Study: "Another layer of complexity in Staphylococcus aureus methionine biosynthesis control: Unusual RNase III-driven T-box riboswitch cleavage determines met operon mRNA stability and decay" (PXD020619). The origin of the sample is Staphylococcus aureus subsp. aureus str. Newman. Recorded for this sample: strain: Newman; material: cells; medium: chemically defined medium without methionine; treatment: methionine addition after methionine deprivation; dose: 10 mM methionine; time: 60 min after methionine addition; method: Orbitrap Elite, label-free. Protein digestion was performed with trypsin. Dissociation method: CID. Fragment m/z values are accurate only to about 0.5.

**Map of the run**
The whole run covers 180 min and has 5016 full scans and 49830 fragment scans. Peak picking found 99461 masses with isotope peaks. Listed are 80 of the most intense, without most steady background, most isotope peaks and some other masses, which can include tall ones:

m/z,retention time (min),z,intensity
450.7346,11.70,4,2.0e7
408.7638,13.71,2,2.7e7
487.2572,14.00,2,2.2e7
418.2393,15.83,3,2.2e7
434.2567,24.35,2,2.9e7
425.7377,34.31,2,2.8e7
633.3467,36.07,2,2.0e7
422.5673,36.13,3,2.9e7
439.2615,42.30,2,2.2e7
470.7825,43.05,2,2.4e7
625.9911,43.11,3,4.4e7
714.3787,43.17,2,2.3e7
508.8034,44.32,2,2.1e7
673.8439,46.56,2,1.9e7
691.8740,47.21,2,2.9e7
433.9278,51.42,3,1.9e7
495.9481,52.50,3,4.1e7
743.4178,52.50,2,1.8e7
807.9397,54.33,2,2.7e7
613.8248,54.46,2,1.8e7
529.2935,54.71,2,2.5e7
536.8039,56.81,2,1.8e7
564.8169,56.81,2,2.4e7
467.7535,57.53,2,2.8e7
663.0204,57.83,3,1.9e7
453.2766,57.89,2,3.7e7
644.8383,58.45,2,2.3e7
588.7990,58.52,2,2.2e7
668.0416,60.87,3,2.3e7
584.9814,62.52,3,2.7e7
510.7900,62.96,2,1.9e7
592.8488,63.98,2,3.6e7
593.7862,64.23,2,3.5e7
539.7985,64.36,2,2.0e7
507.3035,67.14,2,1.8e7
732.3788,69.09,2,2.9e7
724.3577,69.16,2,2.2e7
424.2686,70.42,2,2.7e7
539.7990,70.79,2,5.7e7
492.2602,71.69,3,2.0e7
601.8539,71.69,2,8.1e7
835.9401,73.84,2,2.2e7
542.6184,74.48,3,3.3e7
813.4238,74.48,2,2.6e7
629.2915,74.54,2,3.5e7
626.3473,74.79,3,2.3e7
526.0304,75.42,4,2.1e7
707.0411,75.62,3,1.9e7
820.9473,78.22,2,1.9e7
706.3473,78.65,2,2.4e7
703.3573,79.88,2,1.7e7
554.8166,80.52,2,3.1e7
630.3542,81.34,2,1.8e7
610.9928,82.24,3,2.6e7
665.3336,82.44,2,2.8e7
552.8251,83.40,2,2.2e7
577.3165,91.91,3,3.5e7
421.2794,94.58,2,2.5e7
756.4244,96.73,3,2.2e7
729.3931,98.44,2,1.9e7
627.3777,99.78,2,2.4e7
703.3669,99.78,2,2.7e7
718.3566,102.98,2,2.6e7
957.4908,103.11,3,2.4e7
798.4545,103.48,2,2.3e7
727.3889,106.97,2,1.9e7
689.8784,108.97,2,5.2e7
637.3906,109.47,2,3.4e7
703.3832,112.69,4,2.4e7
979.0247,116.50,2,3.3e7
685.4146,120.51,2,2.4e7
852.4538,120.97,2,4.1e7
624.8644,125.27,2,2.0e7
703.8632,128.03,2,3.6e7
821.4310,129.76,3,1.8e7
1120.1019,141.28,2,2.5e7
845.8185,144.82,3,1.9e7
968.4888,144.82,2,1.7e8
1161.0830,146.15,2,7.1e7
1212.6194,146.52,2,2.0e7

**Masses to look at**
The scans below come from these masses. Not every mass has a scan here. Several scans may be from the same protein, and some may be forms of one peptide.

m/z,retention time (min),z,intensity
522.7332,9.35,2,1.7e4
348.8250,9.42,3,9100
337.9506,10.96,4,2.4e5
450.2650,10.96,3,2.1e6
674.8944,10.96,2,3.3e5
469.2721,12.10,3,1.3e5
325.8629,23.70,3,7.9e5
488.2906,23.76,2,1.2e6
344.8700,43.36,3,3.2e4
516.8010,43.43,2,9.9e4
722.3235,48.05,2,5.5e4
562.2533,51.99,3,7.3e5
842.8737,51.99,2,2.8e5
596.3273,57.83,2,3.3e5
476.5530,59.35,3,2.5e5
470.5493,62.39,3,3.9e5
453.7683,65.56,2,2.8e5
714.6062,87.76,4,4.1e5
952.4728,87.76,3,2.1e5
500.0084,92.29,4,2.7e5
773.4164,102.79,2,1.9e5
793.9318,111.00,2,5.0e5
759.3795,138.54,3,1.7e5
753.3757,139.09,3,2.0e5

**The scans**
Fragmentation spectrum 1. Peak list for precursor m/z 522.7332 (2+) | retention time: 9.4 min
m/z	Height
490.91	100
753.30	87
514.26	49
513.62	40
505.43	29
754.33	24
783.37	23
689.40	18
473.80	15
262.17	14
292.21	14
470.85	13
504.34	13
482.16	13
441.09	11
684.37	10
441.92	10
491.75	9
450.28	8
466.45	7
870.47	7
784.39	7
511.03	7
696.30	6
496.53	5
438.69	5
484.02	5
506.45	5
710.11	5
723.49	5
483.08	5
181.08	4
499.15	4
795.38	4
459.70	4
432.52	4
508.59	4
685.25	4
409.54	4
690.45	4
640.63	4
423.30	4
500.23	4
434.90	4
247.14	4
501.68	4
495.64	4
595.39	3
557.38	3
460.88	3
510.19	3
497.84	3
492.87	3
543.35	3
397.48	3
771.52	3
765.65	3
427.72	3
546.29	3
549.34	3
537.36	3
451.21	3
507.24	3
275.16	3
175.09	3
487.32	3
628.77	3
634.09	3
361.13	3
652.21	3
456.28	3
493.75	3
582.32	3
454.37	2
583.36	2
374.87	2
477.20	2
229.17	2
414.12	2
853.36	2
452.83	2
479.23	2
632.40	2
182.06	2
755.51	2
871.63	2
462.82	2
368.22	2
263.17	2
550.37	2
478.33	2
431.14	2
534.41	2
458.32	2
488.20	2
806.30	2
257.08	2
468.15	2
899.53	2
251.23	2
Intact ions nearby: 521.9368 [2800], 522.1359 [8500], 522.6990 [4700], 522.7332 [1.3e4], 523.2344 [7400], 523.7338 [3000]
Best hit: YKGM[+15.9949]VC[+57.0215]DR, high, 99%
Peak labels: 753.30 y6, 513.62 prec-H2O++, 754.33 y6 13C, 292.21 b2, 450.28 y3, 870.47 b7, 696.30 y5, 595.39 b5, 549.34 y4, 451.21 y3 13C, 175.09 y1, 853.36 b7-NH3, 479.23 b4-NH3, 871.63 b7 13C

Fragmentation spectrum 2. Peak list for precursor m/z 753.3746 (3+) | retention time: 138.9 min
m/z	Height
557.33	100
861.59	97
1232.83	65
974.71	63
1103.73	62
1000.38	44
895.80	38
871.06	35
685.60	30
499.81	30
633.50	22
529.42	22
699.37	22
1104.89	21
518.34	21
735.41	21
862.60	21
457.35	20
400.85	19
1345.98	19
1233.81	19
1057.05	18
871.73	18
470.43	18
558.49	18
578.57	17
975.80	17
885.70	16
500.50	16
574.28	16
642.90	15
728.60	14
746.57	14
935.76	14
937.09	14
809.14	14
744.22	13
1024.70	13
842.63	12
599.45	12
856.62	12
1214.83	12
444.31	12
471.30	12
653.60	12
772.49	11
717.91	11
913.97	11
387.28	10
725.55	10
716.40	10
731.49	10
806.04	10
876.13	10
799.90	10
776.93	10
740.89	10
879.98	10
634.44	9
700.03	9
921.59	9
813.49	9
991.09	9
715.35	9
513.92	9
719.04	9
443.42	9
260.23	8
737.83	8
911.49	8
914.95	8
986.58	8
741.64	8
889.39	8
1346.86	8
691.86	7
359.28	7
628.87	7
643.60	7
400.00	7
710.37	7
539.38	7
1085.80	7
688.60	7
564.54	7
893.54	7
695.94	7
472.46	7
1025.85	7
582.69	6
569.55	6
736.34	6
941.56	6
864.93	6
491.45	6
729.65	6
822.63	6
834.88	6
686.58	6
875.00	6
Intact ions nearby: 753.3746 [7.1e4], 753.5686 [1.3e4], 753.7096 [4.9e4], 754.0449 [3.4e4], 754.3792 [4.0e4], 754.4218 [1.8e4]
Best hit: M[+15.9949]GAE[-18.0106]GIKDLLEEIDLDEELK, medium, 65%; or M[+15.9949]GAEGIKD[-18.0106]LLEEIDLDEELK, very low, 20%
Localization is not certain.
Peak labels under the best match: 557.33 b6, 861.59 y7, 1232.83 y10, 974.71 y8, 1103.73 y9, 1000.38 b18++, 871.06 b16++, 685.60 b7, 633.50 y5, 1104.89 y9 13C, 518.34 y4, 862.60 y7 13C, 400.85 b8++, 1345.98 y11, 1233.81 y10 13C, 558.49 b6 13C, 578.57 b11++, 975.80 y8 13C, 500.50 y4-H2O, 642.90 b12++, 728.60 y6-H2O, 746.57 y6, 935.76 b17++, 444.31 b5, 387.28 b4, 634.44 y5 13C, 813.49 b15++, 513.92 b10++, 260.23 y2, 1346.86 y11 13C, 359.28 a4, 539.38 b6-H2O, 1085.80 y9-H2O, 569.55 b11-H2O++, 729.65 y6-H2O 13C, 686.58 b7 13C

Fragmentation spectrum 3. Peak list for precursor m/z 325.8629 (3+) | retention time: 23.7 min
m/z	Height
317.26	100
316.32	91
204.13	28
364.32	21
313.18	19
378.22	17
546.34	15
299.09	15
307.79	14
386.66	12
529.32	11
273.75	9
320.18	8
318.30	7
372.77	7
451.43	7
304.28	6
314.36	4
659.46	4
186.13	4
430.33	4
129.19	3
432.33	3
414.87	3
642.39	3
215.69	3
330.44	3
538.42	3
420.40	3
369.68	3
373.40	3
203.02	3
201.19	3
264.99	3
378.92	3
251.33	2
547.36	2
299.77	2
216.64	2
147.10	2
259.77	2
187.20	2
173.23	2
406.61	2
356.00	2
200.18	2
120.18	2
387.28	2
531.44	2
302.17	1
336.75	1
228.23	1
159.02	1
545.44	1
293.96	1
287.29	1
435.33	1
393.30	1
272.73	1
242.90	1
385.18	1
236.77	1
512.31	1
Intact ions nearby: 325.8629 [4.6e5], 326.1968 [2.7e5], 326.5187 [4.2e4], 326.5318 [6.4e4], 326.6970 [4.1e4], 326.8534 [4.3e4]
Best hit: FRQNLLGK, high, 99%
Peak labels: 317.26 y3, 204.13 y2, 378.22 b6-NH3++ or b6-H2O++, 546.34 b4, 386.66 b6++, 529.32 b4-NH3, 273.75 b4++, 304.28 b2, 659.46 b5, 186.13 y2-H2O, 430.33 y4, 129.19 y1-H2O, 432.33 b3, 414.87 y7++, 642.39 b5-NH3, 215.69 y4++, 547.36 b4 13C, 147.10 y1

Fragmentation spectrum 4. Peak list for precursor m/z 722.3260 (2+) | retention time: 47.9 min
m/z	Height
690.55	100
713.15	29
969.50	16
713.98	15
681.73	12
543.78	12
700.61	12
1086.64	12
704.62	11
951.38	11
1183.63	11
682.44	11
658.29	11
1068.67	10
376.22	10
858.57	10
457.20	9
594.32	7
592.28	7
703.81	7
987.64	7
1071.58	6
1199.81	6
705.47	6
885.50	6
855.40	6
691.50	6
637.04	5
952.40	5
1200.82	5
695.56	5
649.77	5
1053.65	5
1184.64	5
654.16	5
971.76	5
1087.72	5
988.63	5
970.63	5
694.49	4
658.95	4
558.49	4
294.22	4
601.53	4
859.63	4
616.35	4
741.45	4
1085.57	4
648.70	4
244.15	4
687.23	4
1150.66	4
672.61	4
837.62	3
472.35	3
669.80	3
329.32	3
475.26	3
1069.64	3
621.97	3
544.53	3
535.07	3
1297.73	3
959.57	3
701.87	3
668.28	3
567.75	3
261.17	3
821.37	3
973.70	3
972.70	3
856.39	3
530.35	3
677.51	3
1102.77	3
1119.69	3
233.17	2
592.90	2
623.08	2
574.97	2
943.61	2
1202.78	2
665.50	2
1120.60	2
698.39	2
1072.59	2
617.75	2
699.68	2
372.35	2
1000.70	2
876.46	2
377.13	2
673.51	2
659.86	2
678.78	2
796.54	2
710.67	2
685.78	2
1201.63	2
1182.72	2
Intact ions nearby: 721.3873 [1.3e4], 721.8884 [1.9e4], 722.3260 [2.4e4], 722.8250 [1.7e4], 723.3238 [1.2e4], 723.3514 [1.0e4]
Best hit: M[+15.9949]IDVNNFHYM[+15.9949]K, high, 99%
Peak labels: 713.15 prec-H2O++, 969.50 y7, 1183.63 y9, 1068.67 y8, 376.22 b3, 457.20 y3 or b4-H2O, 594.32 y4, 987.64 b8, 855.40 y6, 1184.64 y9 13C, 988.63 b8 13C, 294.22 y2, 741.45 y5, 1150.66 b9, 475.26 b4, 1069.64 y8 13C, 1297.73 b10, 261.17 b2, 856.39 y6 13C, 233.17 a2, 377.13 b3 13C

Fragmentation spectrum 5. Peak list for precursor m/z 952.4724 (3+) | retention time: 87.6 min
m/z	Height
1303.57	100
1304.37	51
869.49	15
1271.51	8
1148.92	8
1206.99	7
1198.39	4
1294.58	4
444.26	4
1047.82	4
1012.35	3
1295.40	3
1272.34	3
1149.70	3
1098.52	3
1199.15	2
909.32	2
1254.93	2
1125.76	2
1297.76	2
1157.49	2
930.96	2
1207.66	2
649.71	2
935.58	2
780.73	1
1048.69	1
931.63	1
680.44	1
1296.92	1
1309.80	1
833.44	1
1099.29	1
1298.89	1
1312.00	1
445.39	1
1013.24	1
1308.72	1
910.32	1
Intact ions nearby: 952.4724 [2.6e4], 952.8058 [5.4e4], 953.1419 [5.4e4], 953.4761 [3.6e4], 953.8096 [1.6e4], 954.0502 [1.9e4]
Best hit: LHPLVTTAYNADFDGDQM[+15.9949]AVHVPLSK, high, 99%
Peak labels: 1303.57 y24++, 869.49 y24+++, 1206.99 b22++, 444.26 y4, 1047.82 y19++, 1012.35 y18++, 1125.76 y10, 445.39 y4 13C

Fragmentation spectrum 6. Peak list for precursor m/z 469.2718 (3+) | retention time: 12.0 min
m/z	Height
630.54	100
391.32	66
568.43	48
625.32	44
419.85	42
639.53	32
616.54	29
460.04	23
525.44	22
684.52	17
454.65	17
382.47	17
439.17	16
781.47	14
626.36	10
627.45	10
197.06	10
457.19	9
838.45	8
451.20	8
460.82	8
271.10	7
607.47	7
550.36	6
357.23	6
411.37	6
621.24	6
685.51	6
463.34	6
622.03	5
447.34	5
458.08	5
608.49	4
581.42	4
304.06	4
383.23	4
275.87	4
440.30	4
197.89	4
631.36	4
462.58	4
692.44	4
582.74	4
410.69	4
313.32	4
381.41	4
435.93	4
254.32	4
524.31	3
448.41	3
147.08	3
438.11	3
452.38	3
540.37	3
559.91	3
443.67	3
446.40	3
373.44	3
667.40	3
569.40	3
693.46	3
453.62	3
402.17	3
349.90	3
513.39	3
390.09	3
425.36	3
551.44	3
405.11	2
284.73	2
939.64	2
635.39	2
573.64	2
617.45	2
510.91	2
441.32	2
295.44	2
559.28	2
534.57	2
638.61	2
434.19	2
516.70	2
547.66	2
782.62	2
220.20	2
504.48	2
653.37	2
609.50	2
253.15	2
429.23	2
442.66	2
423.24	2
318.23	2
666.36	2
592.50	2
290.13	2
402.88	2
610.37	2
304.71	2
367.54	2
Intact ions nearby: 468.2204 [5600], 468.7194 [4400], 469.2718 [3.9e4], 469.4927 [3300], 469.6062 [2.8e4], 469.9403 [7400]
Best hit: [+57.0215]-GRPVTGPGNRPLK, medium, 70%
Peak labels: 630.54 b12++, 391.32 y7++, 568.43 y11++, 625.32 b6, 419.85 y8++, 525.44 b10++, 684.52 y6, 781.47 y7, 626.36 b6 13C, 838.45 y8, 271.10 b2, 357.23 y3, 685.51 y6 13C, 147.08 y1, 513.39 y4, 782.62 y7 13C, 253.15 b2-H2O

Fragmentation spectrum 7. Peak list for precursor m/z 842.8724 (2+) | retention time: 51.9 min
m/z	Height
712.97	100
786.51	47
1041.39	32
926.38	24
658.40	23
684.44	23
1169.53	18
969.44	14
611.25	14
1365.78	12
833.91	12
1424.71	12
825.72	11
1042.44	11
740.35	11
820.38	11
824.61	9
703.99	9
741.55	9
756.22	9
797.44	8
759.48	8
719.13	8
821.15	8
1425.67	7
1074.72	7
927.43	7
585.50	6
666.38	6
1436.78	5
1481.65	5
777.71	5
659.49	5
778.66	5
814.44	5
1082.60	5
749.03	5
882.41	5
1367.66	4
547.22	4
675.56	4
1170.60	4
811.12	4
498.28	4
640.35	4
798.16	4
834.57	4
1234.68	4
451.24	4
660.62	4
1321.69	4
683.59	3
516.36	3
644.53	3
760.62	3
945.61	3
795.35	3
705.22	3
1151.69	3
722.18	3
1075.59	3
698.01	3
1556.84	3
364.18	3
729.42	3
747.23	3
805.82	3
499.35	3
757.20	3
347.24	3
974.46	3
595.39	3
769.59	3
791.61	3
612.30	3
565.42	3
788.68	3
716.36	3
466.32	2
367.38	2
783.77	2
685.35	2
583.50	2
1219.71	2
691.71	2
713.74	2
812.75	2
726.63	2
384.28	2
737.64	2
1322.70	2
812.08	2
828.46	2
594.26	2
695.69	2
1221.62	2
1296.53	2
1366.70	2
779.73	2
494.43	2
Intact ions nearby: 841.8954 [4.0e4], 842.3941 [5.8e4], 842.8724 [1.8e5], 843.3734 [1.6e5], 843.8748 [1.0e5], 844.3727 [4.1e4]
Best hit: IFGPTKDWEC[+57.0215]SC[+57.0215]GK, fairly high, 90%
Peak labels: 712.97 y12++, 786.51 y13++, 1041.39 y8, 926.38 y7, 684.44 y11++, 1169.53 y9, 611.25 y5, 833.91 prec-H2O++, 1424.71 y12, 1042.44 y8 13C, 740.35 y6, 703.99 y12-H2O++, 759.48 b7, 1425.67 y12 13C, 1074.72 b9, 1481.65 b12, 1367.66 y11, 1170.60 y9 13C, 498.28 b5-H2O, 1234.68 b10, 451.24 y4, 1321.69 b11, 516.36 b5, 644.53 b6, 760.62 b7 13C, 945.61 b8, 1075.59 b9 13C, 364.18 y3, 347.24 y3-NH3, 612.30 y5 13C, 1322.70 b11 13C, 594.26 y5-NH3

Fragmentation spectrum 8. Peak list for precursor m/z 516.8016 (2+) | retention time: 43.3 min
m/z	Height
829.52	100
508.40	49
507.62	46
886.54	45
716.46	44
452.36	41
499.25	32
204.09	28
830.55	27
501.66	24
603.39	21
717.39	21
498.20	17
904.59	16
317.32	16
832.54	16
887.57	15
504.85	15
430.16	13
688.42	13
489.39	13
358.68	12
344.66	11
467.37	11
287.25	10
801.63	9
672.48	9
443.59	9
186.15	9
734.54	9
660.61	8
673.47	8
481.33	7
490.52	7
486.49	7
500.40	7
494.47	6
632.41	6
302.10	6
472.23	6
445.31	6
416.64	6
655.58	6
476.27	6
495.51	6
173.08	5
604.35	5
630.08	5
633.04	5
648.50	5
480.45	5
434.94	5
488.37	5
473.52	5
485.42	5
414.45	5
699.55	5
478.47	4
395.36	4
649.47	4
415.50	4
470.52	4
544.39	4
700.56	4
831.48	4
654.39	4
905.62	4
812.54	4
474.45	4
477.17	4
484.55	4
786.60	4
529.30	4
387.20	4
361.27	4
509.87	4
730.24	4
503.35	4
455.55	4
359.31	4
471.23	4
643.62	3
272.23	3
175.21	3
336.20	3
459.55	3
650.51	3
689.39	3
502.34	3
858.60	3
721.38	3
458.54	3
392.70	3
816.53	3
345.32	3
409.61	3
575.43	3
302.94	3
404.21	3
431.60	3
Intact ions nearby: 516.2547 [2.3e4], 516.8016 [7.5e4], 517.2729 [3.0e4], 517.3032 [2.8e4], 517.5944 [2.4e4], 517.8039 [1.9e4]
Compared with scan 3, the neutral mass is about 57.02 Da heavier. The peaks in common include scan 3's y2 and y3. Moved by the same mass: scan 3's b2 to 361.27, b3 to 489.39, b4 to 603.39, b5 to 716.46.
Best hit: [+57.0215]-FRQNLLGK, fairly high, 90%
Peak labels: 829.52 b6, 507.62 prec-H2O++, 886.54 b7, 716.46 b5, 204.09 y2, 830.55 b6 13C, 603.39 b4, 717.39 b5 13C, 317.32 y3, 887.57 b7 13C, 688.42 a5, 489.39 b3, 672.48 y6, 186.15 y2-H2O, 472.23 b3-NH3, 604.35 b4 13C, 544.39 y5, 812.54 b6-NH3, 361.27 b2, 471.23 b3-H2O

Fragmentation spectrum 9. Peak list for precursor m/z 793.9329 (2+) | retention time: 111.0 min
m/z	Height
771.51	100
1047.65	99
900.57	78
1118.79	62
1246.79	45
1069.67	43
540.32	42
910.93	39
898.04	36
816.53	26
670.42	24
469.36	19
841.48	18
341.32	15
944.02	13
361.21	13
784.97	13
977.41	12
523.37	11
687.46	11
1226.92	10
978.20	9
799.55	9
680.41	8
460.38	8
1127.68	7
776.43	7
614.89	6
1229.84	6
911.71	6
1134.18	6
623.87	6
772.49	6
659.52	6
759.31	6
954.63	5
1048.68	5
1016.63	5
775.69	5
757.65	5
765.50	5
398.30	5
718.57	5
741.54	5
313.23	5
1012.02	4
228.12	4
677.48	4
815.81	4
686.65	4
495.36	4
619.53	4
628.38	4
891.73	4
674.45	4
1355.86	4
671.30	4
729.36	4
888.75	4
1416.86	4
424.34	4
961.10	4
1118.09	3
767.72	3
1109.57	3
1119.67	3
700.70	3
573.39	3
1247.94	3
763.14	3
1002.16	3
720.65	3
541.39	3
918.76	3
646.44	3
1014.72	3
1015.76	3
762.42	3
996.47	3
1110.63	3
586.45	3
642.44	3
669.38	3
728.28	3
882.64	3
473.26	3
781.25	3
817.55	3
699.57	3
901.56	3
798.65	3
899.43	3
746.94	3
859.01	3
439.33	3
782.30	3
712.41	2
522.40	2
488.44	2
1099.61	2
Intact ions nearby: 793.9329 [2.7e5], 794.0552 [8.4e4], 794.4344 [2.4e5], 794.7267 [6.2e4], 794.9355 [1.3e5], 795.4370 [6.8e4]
Best hit: [+57.0215]-LGIQAFEPTLVEGR, medium, 80%
Peak labels: 771.51 y7, 1047.65 y9, 900.57 y8, 1118.79 y10, 1246.79 y11, 540.32 b5, 816.53 b7, 670.42 b6-NH3, 469.36 b4, 341.32 b3, 361.21 y3, 784.97 prec-H2O++, 523.37 b5-NH3, 687.46 b6, 1226.92 b11, 799.55 b7-NH3, 460.38 y4, 1127.68 b10, 772.49 y7 13C, 659.52 a6, 1048.68 y9 13C, 313.23 a3, 674.45 y6, 1355.86 b12, 671.30 b6-NH3 13C, 1416.86 y13, 1119.67 y10 13C, 573.39 y5, 1247.94 y11 13C, 541.39 b5 13C, 1014.72 b9, 669.38 b6-H2O, 882.64 y8-H2O, 817.55 b7 13C, 901.56 y8 13C, 522.40 b5-H2O

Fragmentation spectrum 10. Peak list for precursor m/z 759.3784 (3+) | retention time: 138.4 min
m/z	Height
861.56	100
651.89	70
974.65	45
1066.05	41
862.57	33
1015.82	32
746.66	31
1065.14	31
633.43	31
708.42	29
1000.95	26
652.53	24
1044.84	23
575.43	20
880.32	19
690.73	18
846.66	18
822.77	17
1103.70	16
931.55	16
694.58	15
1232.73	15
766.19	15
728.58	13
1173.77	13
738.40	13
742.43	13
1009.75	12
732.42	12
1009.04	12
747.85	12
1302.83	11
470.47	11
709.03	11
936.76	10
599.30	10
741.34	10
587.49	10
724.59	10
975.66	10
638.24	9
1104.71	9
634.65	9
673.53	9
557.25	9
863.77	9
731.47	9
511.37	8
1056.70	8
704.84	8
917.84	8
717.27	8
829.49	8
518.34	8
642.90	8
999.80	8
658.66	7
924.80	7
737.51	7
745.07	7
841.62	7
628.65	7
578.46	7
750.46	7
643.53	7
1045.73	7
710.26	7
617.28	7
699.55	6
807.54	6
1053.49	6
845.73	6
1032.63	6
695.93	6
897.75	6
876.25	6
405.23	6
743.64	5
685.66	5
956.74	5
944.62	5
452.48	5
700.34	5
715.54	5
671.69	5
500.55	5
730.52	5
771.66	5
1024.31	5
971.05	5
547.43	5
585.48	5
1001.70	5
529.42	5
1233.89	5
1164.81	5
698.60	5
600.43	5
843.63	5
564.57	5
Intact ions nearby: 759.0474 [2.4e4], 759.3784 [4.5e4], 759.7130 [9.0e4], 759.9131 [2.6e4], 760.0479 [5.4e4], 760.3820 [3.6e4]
Best hit: M[+15.9949]GAEGIKDLLEEIDLDEELK, high, 99%
Peak labels: 861.56 y7, 651.89 b12++, 974.65 y8, 862.57 y7 13C, 746.66 y6, 1065.14 y19++, 633.43 y5, 708.42 b13++, 575.43 b6, 880.32 b16++, 822.77 b15++, 1103.70 y9, 931.55 b9, 1232.73 y10, 766.19 b14++, 1173.77 b11, 1009.04 b18++, 747.85 y6 13C, 1302.83 b12, 936.76 y16++, 587.49 b11++, 975.66 y8 13C, 1104.71 y9 13C, 673.53 y11++, 518.34 y4, 405.23 b4, 944.62 b17++, 1233.89 y10 13C

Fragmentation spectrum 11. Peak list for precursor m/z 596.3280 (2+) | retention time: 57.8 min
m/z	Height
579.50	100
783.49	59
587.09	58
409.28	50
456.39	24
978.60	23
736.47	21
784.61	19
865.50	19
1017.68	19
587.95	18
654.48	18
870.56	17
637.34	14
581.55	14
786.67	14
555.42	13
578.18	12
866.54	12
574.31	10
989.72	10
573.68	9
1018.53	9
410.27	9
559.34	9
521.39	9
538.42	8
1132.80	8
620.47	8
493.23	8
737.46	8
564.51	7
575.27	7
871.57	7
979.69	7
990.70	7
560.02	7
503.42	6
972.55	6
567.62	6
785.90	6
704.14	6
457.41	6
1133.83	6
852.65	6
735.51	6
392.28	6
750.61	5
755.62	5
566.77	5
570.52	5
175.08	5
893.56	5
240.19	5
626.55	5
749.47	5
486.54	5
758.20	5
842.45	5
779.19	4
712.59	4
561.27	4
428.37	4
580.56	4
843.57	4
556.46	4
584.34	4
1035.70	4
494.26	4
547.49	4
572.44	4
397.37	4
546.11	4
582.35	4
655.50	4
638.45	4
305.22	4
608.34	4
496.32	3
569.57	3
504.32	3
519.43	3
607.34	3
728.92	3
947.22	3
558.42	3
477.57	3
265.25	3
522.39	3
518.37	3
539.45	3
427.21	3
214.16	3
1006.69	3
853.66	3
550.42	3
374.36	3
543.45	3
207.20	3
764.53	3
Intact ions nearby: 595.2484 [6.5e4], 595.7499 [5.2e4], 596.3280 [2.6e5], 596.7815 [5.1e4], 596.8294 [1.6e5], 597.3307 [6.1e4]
Best hit: [+57.0215]-RLEVVESFR, medium, 65%
Peak labels: 783.49 b6, 587.09 prec-H2O++, 409.28 y3, 456.39 b3, 978.60 y8, 736.47 y6, 784.61 b6 13C, 865.50 y7, 1017.68 b8, 654.48 b5, 870.56 b7, 637.34 y5, 555.42 b4, 866.54 y7 13C, 1018.53 b8 13C, 410.27 y3 13C, 521.39 y4-NH3, 538.42 y4, 620.47 y5-NH3, 737.46 y6 13C, 871.57 b7 13C, 979.69 y8 13C, 457.41 b3 13C, 428.37 a3, 556.46 b4 13C, 655.50 b5 13C, 638.45 y5 13C, 305.22 y2-NH3, 522.39 y4-NH3 13C, 539.45 y4 13C, 214.16 b1

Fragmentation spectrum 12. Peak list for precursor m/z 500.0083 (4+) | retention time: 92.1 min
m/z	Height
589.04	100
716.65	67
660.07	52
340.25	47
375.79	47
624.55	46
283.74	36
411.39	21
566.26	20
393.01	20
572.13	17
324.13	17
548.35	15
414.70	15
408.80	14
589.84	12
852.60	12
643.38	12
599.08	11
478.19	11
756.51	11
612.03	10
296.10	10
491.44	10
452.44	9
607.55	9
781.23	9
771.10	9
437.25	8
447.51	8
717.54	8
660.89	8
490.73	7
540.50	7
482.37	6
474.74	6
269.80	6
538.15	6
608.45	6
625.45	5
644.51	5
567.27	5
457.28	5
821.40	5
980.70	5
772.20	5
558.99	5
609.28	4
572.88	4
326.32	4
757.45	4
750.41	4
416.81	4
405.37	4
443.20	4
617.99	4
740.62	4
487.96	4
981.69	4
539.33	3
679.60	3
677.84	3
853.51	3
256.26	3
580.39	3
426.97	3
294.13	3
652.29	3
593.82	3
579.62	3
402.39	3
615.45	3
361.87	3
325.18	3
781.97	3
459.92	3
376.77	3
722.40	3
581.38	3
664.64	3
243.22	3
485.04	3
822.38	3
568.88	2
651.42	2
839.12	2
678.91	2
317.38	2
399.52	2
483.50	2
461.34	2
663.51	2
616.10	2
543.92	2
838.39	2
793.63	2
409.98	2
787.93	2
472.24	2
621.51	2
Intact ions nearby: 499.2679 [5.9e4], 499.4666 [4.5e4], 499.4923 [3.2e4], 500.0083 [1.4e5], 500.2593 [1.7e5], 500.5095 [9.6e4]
Best hit: unidentified

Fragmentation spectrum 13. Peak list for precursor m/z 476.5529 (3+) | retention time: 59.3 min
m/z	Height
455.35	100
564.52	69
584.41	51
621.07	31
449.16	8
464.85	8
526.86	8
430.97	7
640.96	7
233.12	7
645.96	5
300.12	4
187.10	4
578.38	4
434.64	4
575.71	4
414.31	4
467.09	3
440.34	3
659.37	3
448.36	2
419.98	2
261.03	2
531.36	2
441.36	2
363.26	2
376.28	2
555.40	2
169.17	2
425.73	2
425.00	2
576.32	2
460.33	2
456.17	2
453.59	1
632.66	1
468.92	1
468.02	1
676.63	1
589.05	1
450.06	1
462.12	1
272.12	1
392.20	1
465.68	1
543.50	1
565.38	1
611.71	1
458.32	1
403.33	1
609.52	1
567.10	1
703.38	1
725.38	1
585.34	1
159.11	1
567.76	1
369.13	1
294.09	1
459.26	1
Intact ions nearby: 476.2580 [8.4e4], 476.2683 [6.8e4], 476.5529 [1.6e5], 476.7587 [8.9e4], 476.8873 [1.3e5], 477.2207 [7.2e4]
Best hit: M[+15.9949]IDVNNFHYMK, high, 99%
Peak labels: 584.41 y9++, 526.86 y8++, 640.96 y10++, 233.12 a2, 578.38 y4

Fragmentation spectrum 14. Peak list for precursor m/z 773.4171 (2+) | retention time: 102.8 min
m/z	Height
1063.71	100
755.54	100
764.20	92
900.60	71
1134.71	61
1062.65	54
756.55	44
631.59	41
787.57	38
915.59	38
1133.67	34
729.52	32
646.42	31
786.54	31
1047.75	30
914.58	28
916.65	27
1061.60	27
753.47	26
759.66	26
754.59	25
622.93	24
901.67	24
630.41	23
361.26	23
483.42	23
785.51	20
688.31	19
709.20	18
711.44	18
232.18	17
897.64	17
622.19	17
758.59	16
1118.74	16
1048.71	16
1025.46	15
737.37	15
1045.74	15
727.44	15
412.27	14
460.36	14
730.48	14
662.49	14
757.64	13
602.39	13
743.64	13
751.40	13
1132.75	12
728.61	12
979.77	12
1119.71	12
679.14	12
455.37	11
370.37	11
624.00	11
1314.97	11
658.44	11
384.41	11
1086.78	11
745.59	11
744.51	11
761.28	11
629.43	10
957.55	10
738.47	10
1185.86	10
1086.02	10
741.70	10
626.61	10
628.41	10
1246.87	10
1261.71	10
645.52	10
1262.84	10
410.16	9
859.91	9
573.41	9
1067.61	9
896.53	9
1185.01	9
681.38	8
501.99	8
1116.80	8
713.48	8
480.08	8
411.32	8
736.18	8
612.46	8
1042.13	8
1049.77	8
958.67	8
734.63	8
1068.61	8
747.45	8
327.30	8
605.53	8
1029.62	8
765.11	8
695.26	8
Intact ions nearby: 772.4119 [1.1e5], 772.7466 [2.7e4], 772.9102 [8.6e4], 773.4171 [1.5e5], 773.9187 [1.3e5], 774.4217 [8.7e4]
Best hit: LGIQAFEP[+15.9949]TLVEGR, medium, 70%
Peak labels: 1063.71 y9, 764.20 prec-H2O++, 1134.71 y10, 787.57 y7, 759.66 b7, 630.41 b6, 361.26 y3, 483.42 b5, 232.18 y2, 412.27 b4, 460.36 y4, 602.39 a6, 455.37 a5, 384.41 a4, 1086.78 b10, 1185.86 b11, 573.41 y5, 612.46 b6-H2O

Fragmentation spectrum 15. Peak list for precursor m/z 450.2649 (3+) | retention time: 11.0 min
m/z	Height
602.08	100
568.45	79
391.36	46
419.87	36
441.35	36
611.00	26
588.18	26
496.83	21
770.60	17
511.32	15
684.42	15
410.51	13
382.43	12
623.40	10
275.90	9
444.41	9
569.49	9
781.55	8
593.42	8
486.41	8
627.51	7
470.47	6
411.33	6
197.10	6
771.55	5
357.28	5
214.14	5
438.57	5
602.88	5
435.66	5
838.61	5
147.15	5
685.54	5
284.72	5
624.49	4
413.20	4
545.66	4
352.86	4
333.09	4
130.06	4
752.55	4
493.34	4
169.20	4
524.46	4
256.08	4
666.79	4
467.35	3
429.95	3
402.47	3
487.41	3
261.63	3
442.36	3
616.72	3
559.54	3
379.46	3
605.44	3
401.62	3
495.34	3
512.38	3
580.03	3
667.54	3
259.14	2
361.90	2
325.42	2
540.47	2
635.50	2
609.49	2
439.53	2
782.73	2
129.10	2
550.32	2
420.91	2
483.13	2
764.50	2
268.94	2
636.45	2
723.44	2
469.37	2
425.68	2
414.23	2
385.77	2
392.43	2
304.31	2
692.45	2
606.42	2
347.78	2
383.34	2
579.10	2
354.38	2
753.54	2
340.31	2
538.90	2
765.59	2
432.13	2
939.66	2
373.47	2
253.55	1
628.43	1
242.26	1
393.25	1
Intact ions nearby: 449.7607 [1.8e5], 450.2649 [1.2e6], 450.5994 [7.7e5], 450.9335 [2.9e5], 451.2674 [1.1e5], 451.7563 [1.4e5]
Best hit: GRPVTGPGNRPLK, high, 99%
Peak labels: 602.08 b12++, 568.45 b6 or y11++, 391.36 y7++, 419.87 y8++, 496.83 b10++, 511.32 b5, 684.42 y6, 410.51 b4 or b9-NH3++, 382.43 a4 or y7-H2O++, 275.90 b6-H2O++, 444.41 prec-H2O+++, 781.55 y7, 627.51 y5, 470.47 y9++, 357.28 y3, 214.14 b2, 838.61 y8, 147.15 y1, 685.54 y6 13C, 493.34 b5-H2O, 512.38 b5 13C, 361.90 b8++, 782.73 y7 13C, 628.43 y5 13C

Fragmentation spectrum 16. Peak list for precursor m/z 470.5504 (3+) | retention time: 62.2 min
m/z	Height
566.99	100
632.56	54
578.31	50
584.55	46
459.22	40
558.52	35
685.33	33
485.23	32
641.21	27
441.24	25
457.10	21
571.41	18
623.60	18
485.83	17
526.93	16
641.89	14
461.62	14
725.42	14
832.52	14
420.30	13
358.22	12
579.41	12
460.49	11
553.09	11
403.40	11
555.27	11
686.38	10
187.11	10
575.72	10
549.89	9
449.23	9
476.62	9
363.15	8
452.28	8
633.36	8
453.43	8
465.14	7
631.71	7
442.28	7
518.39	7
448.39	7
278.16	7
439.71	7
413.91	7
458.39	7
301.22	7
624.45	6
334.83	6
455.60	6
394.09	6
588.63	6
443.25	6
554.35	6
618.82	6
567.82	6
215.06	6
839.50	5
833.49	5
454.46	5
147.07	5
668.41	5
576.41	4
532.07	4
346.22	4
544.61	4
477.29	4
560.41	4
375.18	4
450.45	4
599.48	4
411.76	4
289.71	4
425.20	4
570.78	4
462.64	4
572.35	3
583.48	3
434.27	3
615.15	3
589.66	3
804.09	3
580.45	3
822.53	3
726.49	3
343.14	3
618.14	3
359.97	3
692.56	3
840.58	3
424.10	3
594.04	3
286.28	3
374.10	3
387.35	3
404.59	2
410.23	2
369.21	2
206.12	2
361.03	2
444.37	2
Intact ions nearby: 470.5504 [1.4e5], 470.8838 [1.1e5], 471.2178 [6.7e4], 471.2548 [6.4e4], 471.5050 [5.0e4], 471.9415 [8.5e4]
Relative to scan 13, the neutral mass is about 18.01 Da lighter. Shared peaks include that scan's y4 and y8++. Moved by the same mass, divided by the ion's charge: scan 13's y9++ to 575.72.
Best hit: M[+15.9949]ID[-18.0106]VNNFHYMK, medium, 80%
Peak labels: 566.99 b9++, 632.56 b10++, 578.31 y4, 685.33 b6, 485.23 b8++, 441.24 y3, 571.41 b5, 526.93 y8++, 725.42 y5, 832.52 b7, 420.30 y6++, 358.22 b3, 579.41 y4 13C, 686.38 b6 13C, 575.72 y9++, 363.15 y5++, 442.28 y3 13C, 278.16 y2, 839.50 y6, 833.49 b7 13C, 147.07 y1, 572.35 b5 13C, 726.49 y5 13C, 840.58 y6 13C

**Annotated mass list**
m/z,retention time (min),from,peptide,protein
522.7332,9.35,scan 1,YKGM[+15.9949]VC[+57.0215]DR,rpoC
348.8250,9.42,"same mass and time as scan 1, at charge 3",YKGM[+15.9949]VC[+57.0215]DR,rpoC
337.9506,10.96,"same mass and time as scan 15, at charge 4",GRPVTGPGNRPLK,rpoC
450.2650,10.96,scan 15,GRPVTGPGNRPLK,rpoC
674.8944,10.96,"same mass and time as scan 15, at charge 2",GRPVTGPGNRPLK,rpoC
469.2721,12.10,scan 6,[+57.0215]-GRPVTGPGNRPLK (uncertain),"rpoC, if the peptide is right"
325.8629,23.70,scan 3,FRQNLLGK,rpoC
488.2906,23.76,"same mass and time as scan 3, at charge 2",FRQNLLGK,rpoC
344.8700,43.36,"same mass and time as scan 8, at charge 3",[+57.0215]-FRQNLLGK,rpoC
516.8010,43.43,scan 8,[+57.0215]-FRQNLLGK,rpoC
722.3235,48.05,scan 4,M[+15.9949]IDVNNFHYM[+15.9949]K,rpoC
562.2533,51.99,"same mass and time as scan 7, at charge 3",IFGPTKDWEC[+57.0215]SC[+57.0215]GK,rpoC
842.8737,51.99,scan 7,IFGPTKDWEC[+57.0215]SC[+57.0215]GK,rpoC
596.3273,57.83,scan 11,[+57.0215]-RLEVVESFR (uncertain),"rpoC, if the peptide is right"
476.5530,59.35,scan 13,M[+15.9949]IDVNNFHYMK,rpoC
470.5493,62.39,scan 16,M[+15.9949]ID[-18.0106]VNNFHYMK (uncertain),"rpoC, if the peptide is right"
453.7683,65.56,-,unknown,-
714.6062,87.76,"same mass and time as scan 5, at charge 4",LHPLVTTAYNADFDGDQM[+15.9949]AVHVPLSK,rpoC
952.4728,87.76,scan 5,LHPLVTTAYNADFDGDQM[+15.9949]AVHVPLSK,rpoC
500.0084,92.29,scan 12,unknown,-
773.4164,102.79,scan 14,LGIQAFEP[+15.9949]TLVEGR (uncertain),"rpoC, if the peptide is right"
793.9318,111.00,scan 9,[+57.0215]-LGIQAFEPTLVEGR (uncertain),"rpoC, if the peptide is right"
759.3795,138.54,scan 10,M[+15.9949]GAEGIKDLLEEIDLDEELK,rpoC
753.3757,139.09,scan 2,M[+15.9949]GAE[-18.0106]GIKDLLEEIDLDEELK (site uncertain),rpoC

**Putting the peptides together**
- Scans 1, 2, 3, 4, 5, 7, 8, 10, 13 and 15: 7 peptides of DNA-directed RNA polymerase subunit beta' (rpoC, P60284). These scans cover residues 1-11, 51-64, 70-77, 170-189, 302-314, 327-334 and 438-463 of its 1207 residues. Scans 6, 9, 11, 14 and 16 may belong here too.